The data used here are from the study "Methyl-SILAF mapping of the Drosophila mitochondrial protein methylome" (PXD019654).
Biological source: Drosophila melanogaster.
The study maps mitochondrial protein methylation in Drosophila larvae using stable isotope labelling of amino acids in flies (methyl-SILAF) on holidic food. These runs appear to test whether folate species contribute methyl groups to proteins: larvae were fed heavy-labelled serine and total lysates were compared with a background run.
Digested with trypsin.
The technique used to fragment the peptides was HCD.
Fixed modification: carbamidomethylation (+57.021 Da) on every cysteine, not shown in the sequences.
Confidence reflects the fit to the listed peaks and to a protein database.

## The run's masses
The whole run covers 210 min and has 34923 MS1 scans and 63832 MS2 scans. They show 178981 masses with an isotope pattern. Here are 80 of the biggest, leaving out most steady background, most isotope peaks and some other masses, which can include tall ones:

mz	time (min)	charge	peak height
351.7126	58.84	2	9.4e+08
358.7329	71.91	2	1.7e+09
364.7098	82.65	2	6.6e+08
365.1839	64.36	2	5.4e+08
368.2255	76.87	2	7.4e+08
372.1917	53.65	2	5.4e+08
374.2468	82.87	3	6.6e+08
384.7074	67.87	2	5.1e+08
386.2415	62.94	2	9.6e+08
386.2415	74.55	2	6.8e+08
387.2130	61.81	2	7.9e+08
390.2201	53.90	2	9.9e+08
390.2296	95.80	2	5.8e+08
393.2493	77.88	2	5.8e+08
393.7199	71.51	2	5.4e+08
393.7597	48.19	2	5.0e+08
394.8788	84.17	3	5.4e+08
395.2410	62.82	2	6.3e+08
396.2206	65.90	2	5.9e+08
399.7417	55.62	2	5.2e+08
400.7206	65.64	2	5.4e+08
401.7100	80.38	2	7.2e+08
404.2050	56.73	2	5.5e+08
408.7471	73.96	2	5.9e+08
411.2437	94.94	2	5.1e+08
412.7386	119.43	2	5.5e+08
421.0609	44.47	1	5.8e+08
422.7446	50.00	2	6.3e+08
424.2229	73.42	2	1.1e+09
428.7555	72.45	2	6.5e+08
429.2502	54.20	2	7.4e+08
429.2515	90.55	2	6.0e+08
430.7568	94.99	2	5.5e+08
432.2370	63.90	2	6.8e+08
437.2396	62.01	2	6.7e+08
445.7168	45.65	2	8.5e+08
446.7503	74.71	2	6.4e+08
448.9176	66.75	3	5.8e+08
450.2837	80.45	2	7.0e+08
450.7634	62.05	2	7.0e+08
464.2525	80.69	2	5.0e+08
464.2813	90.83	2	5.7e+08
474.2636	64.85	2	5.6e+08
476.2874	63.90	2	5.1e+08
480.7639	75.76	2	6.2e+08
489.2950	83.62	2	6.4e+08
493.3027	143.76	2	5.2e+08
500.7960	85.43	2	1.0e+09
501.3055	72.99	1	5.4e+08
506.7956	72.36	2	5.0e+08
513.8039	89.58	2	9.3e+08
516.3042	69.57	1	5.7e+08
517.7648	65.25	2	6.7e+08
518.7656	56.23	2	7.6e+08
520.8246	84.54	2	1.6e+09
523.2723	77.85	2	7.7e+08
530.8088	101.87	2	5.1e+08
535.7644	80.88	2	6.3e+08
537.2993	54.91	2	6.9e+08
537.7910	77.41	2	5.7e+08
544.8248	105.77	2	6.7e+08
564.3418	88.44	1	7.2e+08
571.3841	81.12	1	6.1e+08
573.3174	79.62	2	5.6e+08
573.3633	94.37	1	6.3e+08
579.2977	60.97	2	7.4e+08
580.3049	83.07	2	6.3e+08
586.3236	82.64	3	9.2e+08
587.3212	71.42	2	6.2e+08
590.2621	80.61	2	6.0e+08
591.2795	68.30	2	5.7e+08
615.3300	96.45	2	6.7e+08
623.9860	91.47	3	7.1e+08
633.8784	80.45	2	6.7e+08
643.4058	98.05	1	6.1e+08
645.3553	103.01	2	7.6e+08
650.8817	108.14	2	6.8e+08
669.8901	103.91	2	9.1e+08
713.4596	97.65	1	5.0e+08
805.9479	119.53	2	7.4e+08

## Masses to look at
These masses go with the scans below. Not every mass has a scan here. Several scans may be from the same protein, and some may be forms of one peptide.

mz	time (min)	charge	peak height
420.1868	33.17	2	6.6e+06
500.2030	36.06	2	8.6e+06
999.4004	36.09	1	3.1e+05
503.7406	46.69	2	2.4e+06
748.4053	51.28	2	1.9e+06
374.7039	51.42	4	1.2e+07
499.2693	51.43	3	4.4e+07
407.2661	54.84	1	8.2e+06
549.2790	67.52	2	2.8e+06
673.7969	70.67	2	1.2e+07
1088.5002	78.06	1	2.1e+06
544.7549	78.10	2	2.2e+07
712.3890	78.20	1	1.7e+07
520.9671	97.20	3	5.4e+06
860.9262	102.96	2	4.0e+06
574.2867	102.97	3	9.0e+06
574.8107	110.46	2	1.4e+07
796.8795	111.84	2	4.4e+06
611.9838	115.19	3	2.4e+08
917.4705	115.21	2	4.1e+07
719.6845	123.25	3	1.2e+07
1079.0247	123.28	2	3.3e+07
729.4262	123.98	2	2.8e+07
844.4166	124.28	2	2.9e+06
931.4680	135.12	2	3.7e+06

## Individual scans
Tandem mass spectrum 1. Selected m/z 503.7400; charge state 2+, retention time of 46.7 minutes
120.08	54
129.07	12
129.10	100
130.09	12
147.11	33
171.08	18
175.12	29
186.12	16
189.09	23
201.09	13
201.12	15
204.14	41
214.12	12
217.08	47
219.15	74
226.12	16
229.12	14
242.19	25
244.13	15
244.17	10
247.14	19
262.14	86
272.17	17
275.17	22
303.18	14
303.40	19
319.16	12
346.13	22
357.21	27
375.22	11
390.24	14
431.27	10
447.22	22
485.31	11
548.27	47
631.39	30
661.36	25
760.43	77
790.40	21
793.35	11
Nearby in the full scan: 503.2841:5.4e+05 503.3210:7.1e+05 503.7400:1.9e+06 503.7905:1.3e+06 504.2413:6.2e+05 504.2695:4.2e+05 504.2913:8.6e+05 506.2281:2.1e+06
Plausible peptides:
* TDELTGADGK | 99%
From: Aconitate hydratase, mitochondrial (mAcon1, Q9VIE8)
Assigned peaks:
120.08	54	?
129.07	12	?
129.10	100	y1-H2O
130.09	12	y1-NH3
147.11	33	y1
171.08	18	?
175.12	29	?
186.12	16	y2-H2O
189.09	23	a2
201.09	13	?
201.12	15	?
204.14	41	y2
214.12	12	?
217.08	47	b2
219.15	74	?
226.12	16	?
229.12	14	?
242.19	25	?
244.13	15	?
244.17	10	?
247.14	19	?
262.14	86	?
272.17	17	?
275.17	22	?
303.18	14	?
303.40	19	?
319.16	12	y3
346.13	22	b3
357.21	27	?
375.22	11	?
390.24	14	?
431.27	10	?
447.22	22	y5
485.31	11	?
548.27	47	y6
631.39	30	?
661.36	25	y7
760.43	77	?
790.40	21	y8
793.35	11	?

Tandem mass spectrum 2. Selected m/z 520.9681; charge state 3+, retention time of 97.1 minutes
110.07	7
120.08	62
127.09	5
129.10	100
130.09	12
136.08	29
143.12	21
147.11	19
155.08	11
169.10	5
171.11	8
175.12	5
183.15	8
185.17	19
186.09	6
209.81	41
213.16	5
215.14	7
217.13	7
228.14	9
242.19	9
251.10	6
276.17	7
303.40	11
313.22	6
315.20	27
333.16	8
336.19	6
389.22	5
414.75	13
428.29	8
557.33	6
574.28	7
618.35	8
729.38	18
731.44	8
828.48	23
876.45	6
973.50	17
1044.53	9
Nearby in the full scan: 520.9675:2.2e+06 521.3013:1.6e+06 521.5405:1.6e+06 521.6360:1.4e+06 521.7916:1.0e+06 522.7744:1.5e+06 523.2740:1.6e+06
Plausible peptides:
* FKLKAPFGDELPAK | 99%
From: Aconitate hydratase, mitochondrial (mAcon1, Q9VIE8)
Assigned peaks:
110.07	7	?
120.08	62	immonium F
127.09	5	?
129.10	100	y1-H2O
130.09	12	y1-NH3
136.08	29	?
143.12	21	?
147.11	19	y1
155.08	11	?
169.10	5	?
171.11	8	?
175.12	5	?
183.15	8	?
185.17	19	?
186.09	6	?
209.81	41	?
213.16	5	?
215.14	7	?
217.13	7	?
228.14	9	?
242.19	9	?
251.10	6	?
276.17	7	b2
303.40	11	?
313.22	6	int. LKA
315.20	27	y3
333.16	8	?
336.19	6	?
389.22	5	?
414.75	13	?
428.29	8	y4
557.33	6	y5
574.28	7	?
618.35	8	?
729.38	18	y7
731.44	8	?
828.48	23	?
876.45	6	y8
973.50	17	y9
1044.53	9	y10

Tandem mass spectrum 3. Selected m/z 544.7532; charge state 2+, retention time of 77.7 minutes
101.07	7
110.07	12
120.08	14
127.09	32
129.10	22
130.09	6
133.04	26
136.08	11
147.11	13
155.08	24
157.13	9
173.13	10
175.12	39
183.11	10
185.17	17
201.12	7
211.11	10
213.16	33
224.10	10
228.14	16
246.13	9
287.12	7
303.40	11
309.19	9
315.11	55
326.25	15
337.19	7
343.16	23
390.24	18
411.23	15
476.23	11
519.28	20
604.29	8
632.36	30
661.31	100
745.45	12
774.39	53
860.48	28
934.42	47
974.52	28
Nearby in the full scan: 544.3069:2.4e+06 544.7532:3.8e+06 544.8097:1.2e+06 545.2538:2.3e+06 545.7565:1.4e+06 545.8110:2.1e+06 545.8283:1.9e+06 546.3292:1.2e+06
Plausible peptides:
* GPCIGQWDR | 99%
From: Aconitate hydratase, mitochondrial (mAcon1, Q9VIE8)
Assigned peaks:
101.07	7	immonium Q
110.07	12	?
120.08	14	?
127.09	32	a2
129.10	22	?
130.09	6	?
133.04	26	immonium C(cam)
136.08	11	?
147.11	13	?
155.08	24	b2
157.13	9	?
173.13	10	?
175.12	39	y1
183.11	10	?
185.17	17	?
201.12	7	?
211.11	10	?
213.16	33	?
224.10	10	?
228.14	16	?
246.13	9	?
287.12	7	a3
303.40	11	?
309.19	9	?
315.11	55	b3
326.25	15	?
337.19	7	?
343.16	23	?
390.24	18	?
411.23	15	?
476.23	11	y3
519.28	20	?
604.29	8	y4
632.36	30	?
661.31	100	y5
745.45	12	?
774.39	53	y6
860.48	28	?
934.42	47	y7
974.52	28	?

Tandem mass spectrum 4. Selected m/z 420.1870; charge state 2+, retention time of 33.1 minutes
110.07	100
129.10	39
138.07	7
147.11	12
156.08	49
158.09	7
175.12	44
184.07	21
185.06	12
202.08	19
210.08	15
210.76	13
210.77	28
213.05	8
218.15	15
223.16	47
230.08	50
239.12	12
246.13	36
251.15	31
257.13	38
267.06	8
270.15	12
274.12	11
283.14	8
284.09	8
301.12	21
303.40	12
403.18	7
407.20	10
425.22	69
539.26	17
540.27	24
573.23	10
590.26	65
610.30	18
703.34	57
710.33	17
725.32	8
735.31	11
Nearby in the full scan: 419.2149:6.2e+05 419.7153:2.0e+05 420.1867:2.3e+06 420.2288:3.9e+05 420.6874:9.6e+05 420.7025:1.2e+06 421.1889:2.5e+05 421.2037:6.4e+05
Plausible peptides:
* NDANPATH | 99%
From: Aconitate hydratase, mitochondrial (mAcon1, Q9VIE8)
Assigned peaks:
110.07	100	immonium H
129.10	39	?
138.07	7	y1-H2O
147.11	12	?
156.08	49	y1
158.09	7	?
175.12	44	?
184.07	21	?
185.06	12	?
202.08	19	a2
210.08	15	?
210.76	13	?
210.77	28	?
213.05	8	b2-NH3
218.15	15	?
223.16	47	?
230.08	50	b2
239.12	12	y2-H2O
246.13	36	?
251.15	31	?
257.13	38	y2
267.06	8	?
270.15	12	int. PAT
274.12	11	?
283.14	8	int. ANP
284.09	8	b3-NH3
301.12	21	b3
303.40	12	?
403.18	7	?
407.20	10	y4-H2O
425.22	69	y4
539.26	17	y5
540.27	24	?
573.23	10	?
590.26	65	?
610.30	18	y6
703.34	57	?
710.33	17	?
725.32	8	y7
735.31	11	?

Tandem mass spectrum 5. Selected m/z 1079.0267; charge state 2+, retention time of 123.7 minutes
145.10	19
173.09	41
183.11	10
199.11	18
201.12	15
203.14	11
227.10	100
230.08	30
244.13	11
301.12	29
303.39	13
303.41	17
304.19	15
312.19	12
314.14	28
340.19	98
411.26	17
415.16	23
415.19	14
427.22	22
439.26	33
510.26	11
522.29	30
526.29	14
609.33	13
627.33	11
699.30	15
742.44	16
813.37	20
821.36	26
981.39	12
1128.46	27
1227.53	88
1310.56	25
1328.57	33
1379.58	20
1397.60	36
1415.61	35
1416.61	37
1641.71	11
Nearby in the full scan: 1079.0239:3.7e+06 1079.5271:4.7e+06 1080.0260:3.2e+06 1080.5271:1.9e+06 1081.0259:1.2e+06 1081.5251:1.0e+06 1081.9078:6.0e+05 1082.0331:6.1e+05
Plausible peptides:
* NDANPATHCFVTSPELVTAL | 99%
From: Aconitate hydratase, mitochondrial (mAcon1, Q9VIE8)
Assigned peaks:
145.10	19	int. AT-CO
173.09	41	int. AT
183.11	10	int. VT-H2O
199.11	18	int. PE-CO
201.12	15	int. VT
203.14	11	y2
227.10	100	int. PE
230.08	30	b2
244.13	11	?
301.12	29	b3
303.39	13	?
303.41	17	?
304.19	15	y3
312.19	12	?
314.14	28	int. SPE
340.19	98	int. PEL
411.26	17	?
415.16	23	b4
415.19	14	int. TSPE
427.22	22	int. SPEL
439.26	33	int. PELV
510.26	11	?
522.29	30	?
526.29	14	?
609.33	13	?
627.33	11	?
699.30	15	b13-H2O(2+)
742.44	16	y7
813.37	20	?
821.36	26	b8
981.39	12	b9
1128.46	27	b10
1227.53	88	b11
1310.56	25	b12-H2O
1328.57	33	b12
1379.58	20	?
1397.60	36	b13-H2O
1415.61	35	b13
1416.61	37	b13 M+1
1641.71	11	b15

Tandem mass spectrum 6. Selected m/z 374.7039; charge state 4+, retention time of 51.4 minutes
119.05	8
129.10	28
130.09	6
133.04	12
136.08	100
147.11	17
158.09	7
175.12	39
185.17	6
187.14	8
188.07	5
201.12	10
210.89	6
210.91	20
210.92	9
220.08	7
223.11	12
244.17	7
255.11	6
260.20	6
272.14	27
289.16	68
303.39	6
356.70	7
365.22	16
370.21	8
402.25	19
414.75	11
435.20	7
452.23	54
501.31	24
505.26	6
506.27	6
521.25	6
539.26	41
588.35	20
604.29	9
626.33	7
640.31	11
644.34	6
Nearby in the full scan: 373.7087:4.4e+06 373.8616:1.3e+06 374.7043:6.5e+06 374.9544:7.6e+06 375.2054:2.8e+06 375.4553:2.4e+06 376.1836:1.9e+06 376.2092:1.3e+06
Plausible peptides:
* KGDKNTIVTSYNR | 99%
From: Aconitate hydratase, mitochondrial (mAcon1, Q9VIE8)
Assigned peaks:
119.05	8	?
129.10	28	?
130.09	6	?
133.04	12	?
136.08	100	immonium Y
147.11	17	?
158.09	7	y1-NH3
175.12	39	y1
185.17	6	?
187.14	8	?
188.07	5	?
201.12	10	int. VT
210.89	6	?
210.91	20	?
210.92	9	?
220.08	7	?
223.11	12	?
244.17	7	?
255.11	6	?
260.20	6	?
272.14	27	y2-NH3
289.16	68	y2
303.39	6	?
356.70	7	?
365.22	16	?
370.21	8	b7-H2O(2+)
402.25	19	?
414.75	11	?
435.20	7	y3-NH3
452.23	54	y3
501.31	24	?
505.26	6	?
506.27	6	?
521.25	6	y4-H2O
539.26	41	y4
588.35	20	?
604.29	9	?
626.33	7	b6-H2O
640.31	11	y5
644.34	6	b6

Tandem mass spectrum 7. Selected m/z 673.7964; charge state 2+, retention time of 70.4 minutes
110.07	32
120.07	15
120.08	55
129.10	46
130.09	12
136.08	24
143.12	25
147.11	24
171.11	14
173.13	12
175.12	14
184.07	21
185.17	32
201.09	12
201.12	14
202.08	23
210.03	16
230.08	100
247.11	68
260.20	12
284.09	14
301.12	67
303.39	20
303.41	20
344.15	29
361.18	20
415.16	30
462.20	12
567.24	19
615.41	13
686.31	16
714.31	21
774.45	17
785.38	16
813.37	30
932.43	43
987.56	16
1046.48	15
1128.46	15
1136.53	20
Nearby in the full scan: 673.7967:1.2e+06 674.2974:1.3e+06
Compared with scan 4, the neutral mass is about 507.22 Da heavier. Shared peaks include that scan's b2 and b3. Shifted by that mass: scan 4's y4 to 932.43 (y8 here), y5 to 1046.48 (y9 here).
Plausible peptides:
* NDANPATHCFVT | 85%
From: Aconitate hydratase, mitochondrial (mAcon1, Q9VIE8)
Assigned peaks:
110.07	32	immonium H
120.07	15	y1
120.08	55	immonium F
129.10	46	?
130.09	12	?
136.08	24	?
143.12	25	?
147.11	24	?
171.11	14	?
173.13	12	?
175.12	14	?
184.07	21	?
185.17	32	?
201.09	12	?
201.12	14	y2-H2O
202.08	23	a2
210.03	16	?
230.08	100	b2
247.11	68	?
260.20	12	?
284.09	14	b3-NH3
301.12	67	b3
303.39	20	?
303.41	20	?
344.15	29	?
361.18	20	?
415.16	30	b4
462.20	12	?
567.24	19	int. PATHC
615.41	13	?
686.31	16	?
714.31	21	int. PATHCF
774.45	17	?
785.38	16	?
813.37	30	?
932.43	43	y8
987.56	16	?
1046.48	15	y9
1128.46	15	b10
1136.53	20	?

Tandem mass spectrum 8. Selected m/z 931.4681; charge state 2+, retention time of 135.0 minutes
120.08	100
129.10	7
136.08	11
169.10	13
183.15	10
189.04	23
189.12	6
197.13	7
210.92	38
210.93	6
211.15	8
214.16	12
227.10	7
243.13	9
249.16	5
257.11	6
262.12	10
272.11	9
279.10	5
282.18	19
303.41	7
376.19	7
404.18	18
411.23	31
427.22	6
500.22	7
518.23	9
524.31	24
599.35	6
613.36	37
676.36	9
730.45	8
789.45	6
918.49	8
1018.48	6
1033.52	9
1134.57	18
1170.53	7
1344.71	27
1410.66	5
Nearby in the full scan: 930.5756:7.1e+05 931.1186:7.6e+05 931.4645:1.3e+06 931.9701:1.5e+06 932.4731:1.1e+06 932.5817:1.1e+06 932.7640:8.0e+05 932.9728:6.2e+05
Plausible peptides:
* [+27.9949]-LDFNPLTDELTGADGKK | 85%
From: Aconitate hydratase, mitochondrial (mAcon1, Q9VIE8)
Assigned peaks:
120.08	100	immonium F
129.10	7	y1-H2O
136.08	11	?
169.10	13	?
183.15	10	?
189.04	23	?
189.12	6	?
197.13	7	?
210.92	38	?
210.93	6	?
211.15	8	?
214.16	12	?
227.10	7	?
243.13	9	?
249.16	5	?
257.11	6	b2
262.12	10	?
272.11	9	?
279.10	5	?
282.18	19	?
303.41	7	?
376.19	7	a3
404.18	18	b3
411.23	31	?
427.22	6	int. PLTD
500.22	7	b4-H2O
518.23	9	b4
524.31	24	?
599.35	6	?
613.36	37	?
676.36	9	y7
730.45	8	?
789.45	6	y8
918.49	8	y9
1018.48	6	?
1033.52	9	y10
1134.57	18	y11
1170.53	7	?
1344.71	27	y13
1410.66	5	?

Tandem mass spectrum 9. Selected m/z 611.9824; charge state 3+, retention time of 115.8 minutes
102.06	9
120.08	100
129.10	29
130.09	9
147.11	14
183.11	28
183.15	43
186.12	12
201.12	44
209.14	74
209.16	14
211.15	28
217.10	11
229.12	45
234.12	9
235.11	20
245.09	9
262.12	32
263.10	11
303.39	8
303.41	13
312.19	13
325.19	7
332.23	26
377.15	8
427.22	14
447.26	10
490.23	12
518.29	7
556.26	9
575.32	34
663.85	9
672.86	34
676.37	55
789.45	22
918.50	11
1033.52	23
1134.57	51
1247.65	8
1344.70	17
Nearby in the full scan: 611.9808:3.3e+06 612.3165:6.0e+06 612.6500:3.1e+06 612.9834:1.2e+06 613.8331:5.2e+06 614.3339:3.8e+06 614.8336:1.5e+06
Relative to scan 8, this peptide measures about 28.00 Da lighter. Recurring here: that scan's y7, y8, y9, y10, y11 and y13. Shifted by that mass: that scan's b2 to 229.12, b4 to 490.23.
Plausible peptides:
* LDFNPLTDELTGADGKK | 99%
From: Aconitate hydratase, mitochondrial (mAcon1, Q9VIE8)
Assigned peaks:
102.06	9	immonium E
120.08	100	immonium F
129.10	29	y1-H2O
130.09	9	y1-NH3
147.11	14	y1
183.11	28	?
183.15	43	int. PL-CO
186.12	12	int. GK
201.12	44	a2
209.14	74	?
209.16	14	?
211.15	28	int. PL
217.10	11	?
229.12	45	b2
234.12	9	int. FN-CO
235.11	20	int. DF-CO
245.09	9	?
262.12	32	int. FN
263.10	11	int. DF
303.39	8	?
303.41	13	?
312.19	13	int. PLT
325.19	7	int. NPL
332.23	26	y3
377.15	8	int. DFN
427.22	14	int. PLTD
447.26	10	y4
490.23	12	b4
518.29	7	y5
556.26	9	int. PLTDE
575.32	34	y6
663.85	9	y13-H2O(2+)
672.86	34	y13(2+)
676.37	55	y7
789.45	22	y8
918.50	11	y9
1033.52	23	y10
1134.57	51	y11
1247.65	8	y12
1344.70	17	y13

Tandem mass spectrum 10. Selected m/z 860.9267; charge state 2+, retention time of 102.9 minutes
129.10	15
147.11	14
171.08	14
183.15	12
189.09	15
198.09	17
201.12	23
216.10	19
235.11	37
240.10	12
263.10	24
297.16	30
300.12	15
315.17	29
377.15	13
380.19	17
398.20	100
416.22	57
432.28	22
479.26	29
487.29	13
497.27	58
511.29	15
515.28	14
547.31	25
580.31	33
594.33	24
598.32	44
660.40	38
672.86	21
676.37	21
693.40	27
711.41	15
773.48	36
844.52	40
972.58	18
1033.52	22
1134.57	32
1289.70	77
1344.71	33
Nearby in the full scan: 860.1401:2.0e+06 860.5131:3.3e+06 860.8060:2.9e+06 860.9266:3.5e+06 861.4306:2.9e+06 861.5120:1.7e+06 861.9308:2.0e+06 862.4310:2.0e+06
Compared with scan 9, the neutral mass is about 113.09 Da lighter. Shared peaks include scan 9's y1, y7, y10, y11, y13 and y13(2+). Shifted by that mass: that scan's b4 to 377.15 (b3 here).
Plausible peptides:
* DFNPLTDELTGADGKK | 90%
From: Aconitate hydratase, mitochondrial (mAcon1, Q9VIE8)
Assigned peaks:
129.10	15	y1-H2O
147.11	14	y1
171.08	14	?
183.15	12	?
189.09	15	?
198.09	17	?
201.12	23	?
216.10	19	?
235.11	37	a2
240.10	12	?
263.10	24	b2
297.16	30	?
300.12	15	?
315.17	29	?
377.15	13	b3
380.19	17	?
398.20	100	?
416.22	57	?
432.28	22	?
479.26	29	?
487.29	13	?
497.27	58	?
511.29	15	?
515.28	14	?
547.31	25	?
580.31	33	?
594.33	24	?
598.32	44	?
660.40	38	?
672.86	21	y13(2+)
676.37	21	y7
693.40	27	?
711.41	15	?
773.48	36	?
844.52	40	?
972.58	18	?
1033.52	22	y10
1134.57	32	y11
1289.70	77	?
1344.71	33	y13

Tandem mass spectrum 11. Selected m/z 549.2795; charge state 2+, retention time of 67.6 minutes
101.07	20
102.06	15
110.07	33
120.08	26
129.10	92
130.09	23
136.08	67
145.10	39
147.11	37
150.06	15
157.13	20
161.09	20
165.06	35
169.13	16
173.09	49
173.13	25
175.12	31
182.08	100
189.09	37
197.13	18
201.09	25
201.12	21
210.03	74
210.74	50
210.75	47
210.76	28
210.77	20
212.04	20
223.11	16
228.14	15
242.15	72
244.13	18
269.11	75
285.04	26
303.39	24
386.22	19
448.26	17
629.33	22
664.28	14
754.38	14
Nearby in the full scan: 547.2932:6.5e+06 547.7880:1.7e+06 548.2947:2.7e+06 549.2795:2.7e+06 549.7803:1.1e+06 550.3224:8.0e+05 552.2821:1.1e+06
Plausible peptides:
* GDKNTIVTSY | 65%
From: Aconitate hydratase, mitochondrial (mAcon1, Q9VIE8), if the peptide is right
Assigned peaks:
101.07	20	?
102.06	15	?
110.07	33	?
120.08	26	?
129.10	92	?
130.09	23	?
136.08	67	immonium Y
145.10	39	?
147.11	37	?
150.06	15	?
157.13	20	?
161.09	20	?
165.06	35	?
169.13	16	?
173.09	49	?
173.13	25	?
175.12	31	?
182.08	100	y1
189.09	37	?
197.13	18	?
201.09	25	?
201.12	21	?
210.03	74	?
210.74	50	?
210.75	47	?
210.76	28	?
210.77	20	?
212.04	20	?
223.11	16	?
228.14	15	?
242.15	72	?
244.13	18	?
269.11	75	y2
285.04	26	?
303.39	24	?
386.22	19	?
448.26	17	?
629.33	22	b6
664.28	14	?
754.38	14	?

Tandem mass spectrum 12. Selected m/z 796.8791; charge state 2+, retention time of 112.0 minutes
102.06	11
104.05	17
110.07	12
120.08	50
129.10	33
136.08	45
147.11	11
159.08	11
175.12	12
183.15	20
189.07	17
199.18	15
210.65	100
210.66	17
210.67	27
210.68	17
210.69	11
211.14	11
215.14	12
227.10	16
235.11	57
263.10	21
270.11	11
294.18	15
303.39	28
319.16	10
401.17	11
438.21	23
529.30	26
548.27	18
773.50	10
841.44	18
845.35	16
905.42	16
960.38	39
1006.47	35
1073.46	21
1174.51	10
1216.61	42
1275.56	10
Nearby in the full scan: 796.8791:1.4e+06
Against scan 10, this peptide measures about 128.10 Da lighter. Recurring here: scan 10's b2 and y1. Shifted by that mass: scan 10's y7 to 548.27 (y6 here), y10 to 905.42 (y9 here), y11 to 1006.47 (y10 here), y13 to 1216.61 (y12 here).
Plausible peptides:
* DFNPLTDELTGADGK | 99%
From: Aconitate hydratase, mitochondrial (mAcon1, Q9VIE8)
Assigned peaks:
102.06	11	immonium E
104.05	17	?
110.07	12	?
120.08	50	immonium F
129.10	33	y1-H2O
136.08	45	?
147.11	11	y1
159.08	11	?
175.12	12	?
183.15	20	?
189.07	17	?
199.18	15	?
210.65	100	?
210.66	17	?
210.67	27	?
210.68	17	?
210.69	11	?
211.14	11	?
215.14	12	?
227.10	16	?
235.11	57	a2
263.10	21	b2
270.11	11	?
294.18	15	?
303.39	28	?
319.16	10	y3
401.17	11	?
438.21	23	?
529.30	26	?
548.27	18	y6
773.50	10	?
841.44	18	?
845.35	16	?
905.42	16	y9
960.38	39	?
1006.47	35	y10
1073.46	21	?
1174.51	10	?
1216.61	42	y12
1275.56	10	?

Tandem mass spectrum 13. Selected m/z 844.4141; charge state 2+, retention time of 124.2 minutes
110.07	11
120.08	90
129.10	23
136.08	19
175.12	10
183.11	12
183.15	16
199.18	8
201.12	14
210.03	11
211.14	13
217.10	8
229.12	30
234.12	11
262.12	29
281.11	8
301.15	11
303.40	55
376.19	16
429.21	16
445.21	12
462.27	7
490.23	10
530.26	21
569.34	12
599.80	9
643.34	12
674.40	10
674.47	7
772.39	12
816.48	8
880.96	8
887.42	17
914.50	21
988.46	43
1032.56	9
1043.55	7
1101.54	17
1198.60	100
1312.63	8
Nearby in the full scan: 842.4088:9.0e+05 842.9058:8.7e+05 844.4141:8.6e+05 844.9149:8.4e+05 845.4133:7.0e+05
Against scan 9, this peptide measures about 146.11 Da lighter. The peaks in common include that scan's b2 and b4. Moved by the same mass: scan 9's y4 to 301.15 (y3 here), y6 to 429.21 (y5 here), y7 to 530.26 (y6 here), y8 to 643.34 (y7 here), y9 to 772.39 (y8 here).
Plausible peptides:
* LDFNPLTDELTGAD[-18.0106]GK | 85%
From: Aconitate hydratase, mitochondrial (mAcon1, Q9VIE8)
Assigned peaks:
110.07	11	?
120.08	90	immonium F
129.10	23	y1-H2O
136.08	19	?
175.12	10	?
183.11	12	?
183.15	16	int. PL-CO
199.18	8	?
201.12	14	a2
210.03	11	?
211.14	13	int. PL
217.10	8	?
229.12	30	b2
234.12	11	int. FN-CO
262.12	29	int. FN
281.11	8	?
301.15	11	y3
303.40	55	?
376.19	16	b3
429.21	16	y5
445.21	12	?
462.27	7	?
490.23	10	b4
530.26	21	y6
569.34	12	?
599.80	9	y12(2+)
643.34	12	y7
674.40	10	?
674.47	7	?
772.39	12	y8
816.48	8	?
880.96	8	?
887.42	17	y9
914.50	21	?
988.46	43	y10
1032.56	9	?
1043.55	7	?
1101.54	17	y11
1198.60	100	y12
1312.63	8	?

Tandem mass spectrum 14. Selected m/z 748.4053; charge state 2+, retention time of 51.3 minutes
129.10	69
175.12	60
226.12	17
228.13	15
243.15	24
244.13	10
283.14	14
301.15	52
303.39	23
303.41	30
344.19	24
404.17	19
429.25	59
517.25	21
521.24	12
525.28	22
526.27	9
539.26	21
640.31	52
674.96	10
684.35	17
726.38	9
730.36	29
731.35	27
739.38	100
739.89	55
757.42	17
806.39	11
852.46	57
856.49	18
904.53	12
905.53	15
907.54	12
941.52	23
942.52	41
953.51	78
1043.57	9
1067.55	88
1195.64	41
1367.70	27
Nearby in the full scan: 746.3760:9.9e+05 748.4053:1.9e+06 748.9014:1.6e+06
Same neutral mass as scan 6, in a different charge state and at about the same time. Recurring here: scan 6's y1, y4 and y5.
Plausible peptides:
* KGDKNTIVTSYNR | 90%
From: Aconitate hydratase, mitochondrial (mAcon1, Q9VIE8)
Assigned peaks:
129.10	69	?
175.12	60	y1
226.12	17	?
228.13	15	?
243.15	24	int. KN
244.13	10	int. DK
283.14	14	b3-H2O
301.15	52	b3
303.39	23	?
303.41	30	?
344.19	24	int. KNT
404.17	19	?
429.25	59	b4
517.25	21	?
521.24	12	?
525.28	22	b5-H2O
526.27	9	b5-NH3
539.26	21	y4
640.31	52	y5
674.96	10	?
684.35	17	y12(2+)
726.38	9	?
730.36	29	?
731.35	27	?
739.38	100	y6
739.89	55	precursor-NH3(2+)
757.42	17	b7
806.39	11	?
852.46	57	y7
856.49	18	b8
904.53	12	?
905.53	15	?
907.54	12	?
941.52	23	?
942.52	41	?
953.51	78	y8
1043.57	9	?
1067.55	88	y9
1195.64	41	y10
1367.70	27	y12

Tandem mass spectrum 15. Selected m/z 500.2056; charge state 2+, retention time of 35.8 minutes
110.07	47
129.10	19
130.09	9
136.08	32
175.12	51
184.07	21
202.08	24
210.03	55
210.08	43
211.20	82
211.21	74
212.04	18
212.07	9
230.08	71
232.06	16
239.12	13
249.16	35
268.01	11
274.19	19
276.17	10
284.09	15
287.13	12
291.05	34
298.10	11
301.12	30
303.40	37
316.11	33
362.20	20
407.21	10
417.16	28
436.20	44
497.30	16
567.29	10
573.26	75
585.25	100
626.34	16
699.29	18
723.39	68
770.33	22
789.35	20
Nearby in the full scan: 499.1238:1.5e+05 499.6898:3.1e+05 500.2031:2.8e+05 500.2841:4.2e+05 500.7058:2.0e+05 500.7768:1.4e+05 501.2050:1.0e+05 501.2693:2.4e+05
Compared with scan 4, the neutral mass is about 160.04 Da heavier. The peaks in common include that scan's b2 and b3. Shifted by that mass: that scan's y1 to 316.11 (y2 here), y2 to 417.16 (y3 here), y4 to 585.25 (y5 here), y5 to 699.29 (y6 here), y6 to 770.33 (y7 here).
Plausible peptides:
* NDANPATHC | 99%
From: Aconitate hydratase, mitochondrial (mAcon1, Q9VIE8)
Assigned peaks:
110.07	47	immonium H
129.10	19	?
130.09	9	?
136.08	32	?
175.12	51	?
184.07	21	?
202.08	24	a2
210.03	55	?
210.08	43	?
211.20	82	?
211.21	74	?
212.04	18	?
212.07	9	b2-H2O
230.08	71	b2
232.06	16	?
239.12	13	?
249.16	35	?
268.01	11	?
274.19	19	?
276.17	10	?
284.09	15	b3-NH3
287.13	12	?
291.05	34	?
298.10	11	y2-H2O
301.12	30	b3
303.40	37	?
316.11	33	y2
362.20	20	?
407.21	10	int. PATH
417.16	28	y3
436.20	44	?
497.30	16	?
567.29	10	?
573.26	75	?
585.25	100	y5
626.34	16	?
699.29	18	y6
723.39	68	?
770.33	22	y7
789.35	20	?

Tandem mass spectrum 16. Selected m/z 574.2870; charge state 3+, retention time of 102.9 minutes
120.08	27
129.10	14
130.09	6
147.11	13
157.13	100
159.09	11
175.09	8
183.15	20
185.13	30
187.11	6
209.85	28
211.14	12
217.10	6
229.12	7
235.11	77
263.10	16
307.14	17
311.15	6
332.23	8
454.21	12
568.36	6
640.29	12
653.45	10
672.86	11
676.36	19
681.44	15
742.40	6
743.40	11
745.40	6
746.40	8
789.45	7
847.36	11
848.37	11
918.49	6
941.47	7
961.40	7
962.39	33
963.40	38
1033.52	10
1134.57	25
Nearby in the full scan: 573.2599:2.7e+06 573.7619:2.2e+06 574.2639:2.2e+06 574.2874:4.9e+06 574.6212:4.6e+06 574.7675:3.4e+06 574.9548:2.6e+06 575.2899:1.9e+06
The same neutral mass as scan 10, at another charge and at about the same time. The peaks in common include that scan's b2, y1, y7, y10, y11 and y13(2+).
Plausible peptides:
* DFNPLTDELTGADGKK | 99%
From: Aconitate hydratase, mitochondrial (mAcon1, Q9VIE8)
Assigned peaks:
120.08	27	immonium F
129.10	14	y1-H2O
130.09	6	y1-NH3
147.11	13	y1
157.13	100	?
159.09	11	?
175.09	8	?
183.15	20	?
185.13	30	?
187.11	6	?
209.85	28	?
211.14	12	?
217.10	6	?
229.12	7	?
235.11	77	a2
263.10	16	b2
307.14	17	?
311.15	6	?
332.23	8	y3
454.21	12	?
568.36	6	?
640.29	12	?
653.45	10	?
672.86	11	y13(2+)
676.36	19	y7
681.44	15	?
742.40	6	?
743.40	11	?
745.40	6	?
746.40	8	?
789.45	7	y8
847.36	11	?
848.37	11	?
918.49	6	y9
941.47	7	?
961.40	7	?
962.39	33	?
963.40	38	?
1033.52	10	y10
1134.57	25	y11

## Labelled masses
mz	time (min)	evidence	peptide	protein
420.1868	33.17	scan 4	NDANPATH	mAcon1
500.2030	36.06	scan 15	NDANPATHC	mAcon1
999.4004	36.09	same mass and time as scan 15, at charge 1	NDANPATHC	mAcon1
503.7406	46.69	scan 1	TDELTGADGK	mAcon1
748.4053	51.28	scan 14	KGDKNTIVTSYNR	mAcon1
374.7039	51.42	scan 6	KGDKNTIVTSYNR	mAcon1
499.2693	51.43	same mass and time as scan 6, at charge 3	KGDKNTIVTSYNR	mAcon1
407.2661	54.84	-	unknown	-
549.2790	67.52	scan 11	GDKNTIVTSY (uncertain)	mAcon1, if the peptide is right
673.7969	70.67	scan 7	NDANPATHCFVT	mAcon1
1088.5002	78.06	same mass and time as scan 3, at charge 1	GPCIGQWDR	mAcon1
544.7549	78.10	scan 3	GPCIGQWDR	mAcon1
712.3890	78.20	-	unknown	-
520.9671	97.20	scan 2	FKLKAPFGDELPAK	mAcon1
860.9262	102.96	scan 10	DFNPLTDELTGADGKK	mAcon1
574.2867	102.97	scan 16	DFNPLTDELTGADGKK	mAcon1
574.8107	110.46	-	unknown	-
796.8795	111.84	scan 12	DFNPLTDELTGADGK	mAcon1
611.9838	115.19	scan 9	LDFNPLTDELTGADGKK	mAcon1
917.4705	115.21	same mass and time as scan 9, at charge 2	LDFNPLTDELTGADGKK	mAcon1
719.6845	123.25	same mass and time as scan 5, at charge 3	NDANPATHCFVTSPELVTAL	mAcon1
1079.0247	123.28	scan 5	NDANPATHCFVTSPELVTAL	mAcon1
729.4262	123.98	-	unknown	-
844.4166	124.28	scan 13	LDFNPLTDELTGAD[-18.0106]GK	mAcon1
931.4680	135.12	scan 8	[+27.9949]-LDFNPLTDELTGADGKK	mAcon1

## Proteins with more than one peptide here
- Scans 1, 2, 3, 4, 5, 6, 7, 8, 9, 10, 12, 13, 14, 15 and 16: 12 peptides of Aconitate hydratase, mitochondrial (mAcon1, Q9VIE8). These scans cover residues 457-465, 470-482, 488-507 and 513-543 of its 787 residues. Scan 11 may belong here too.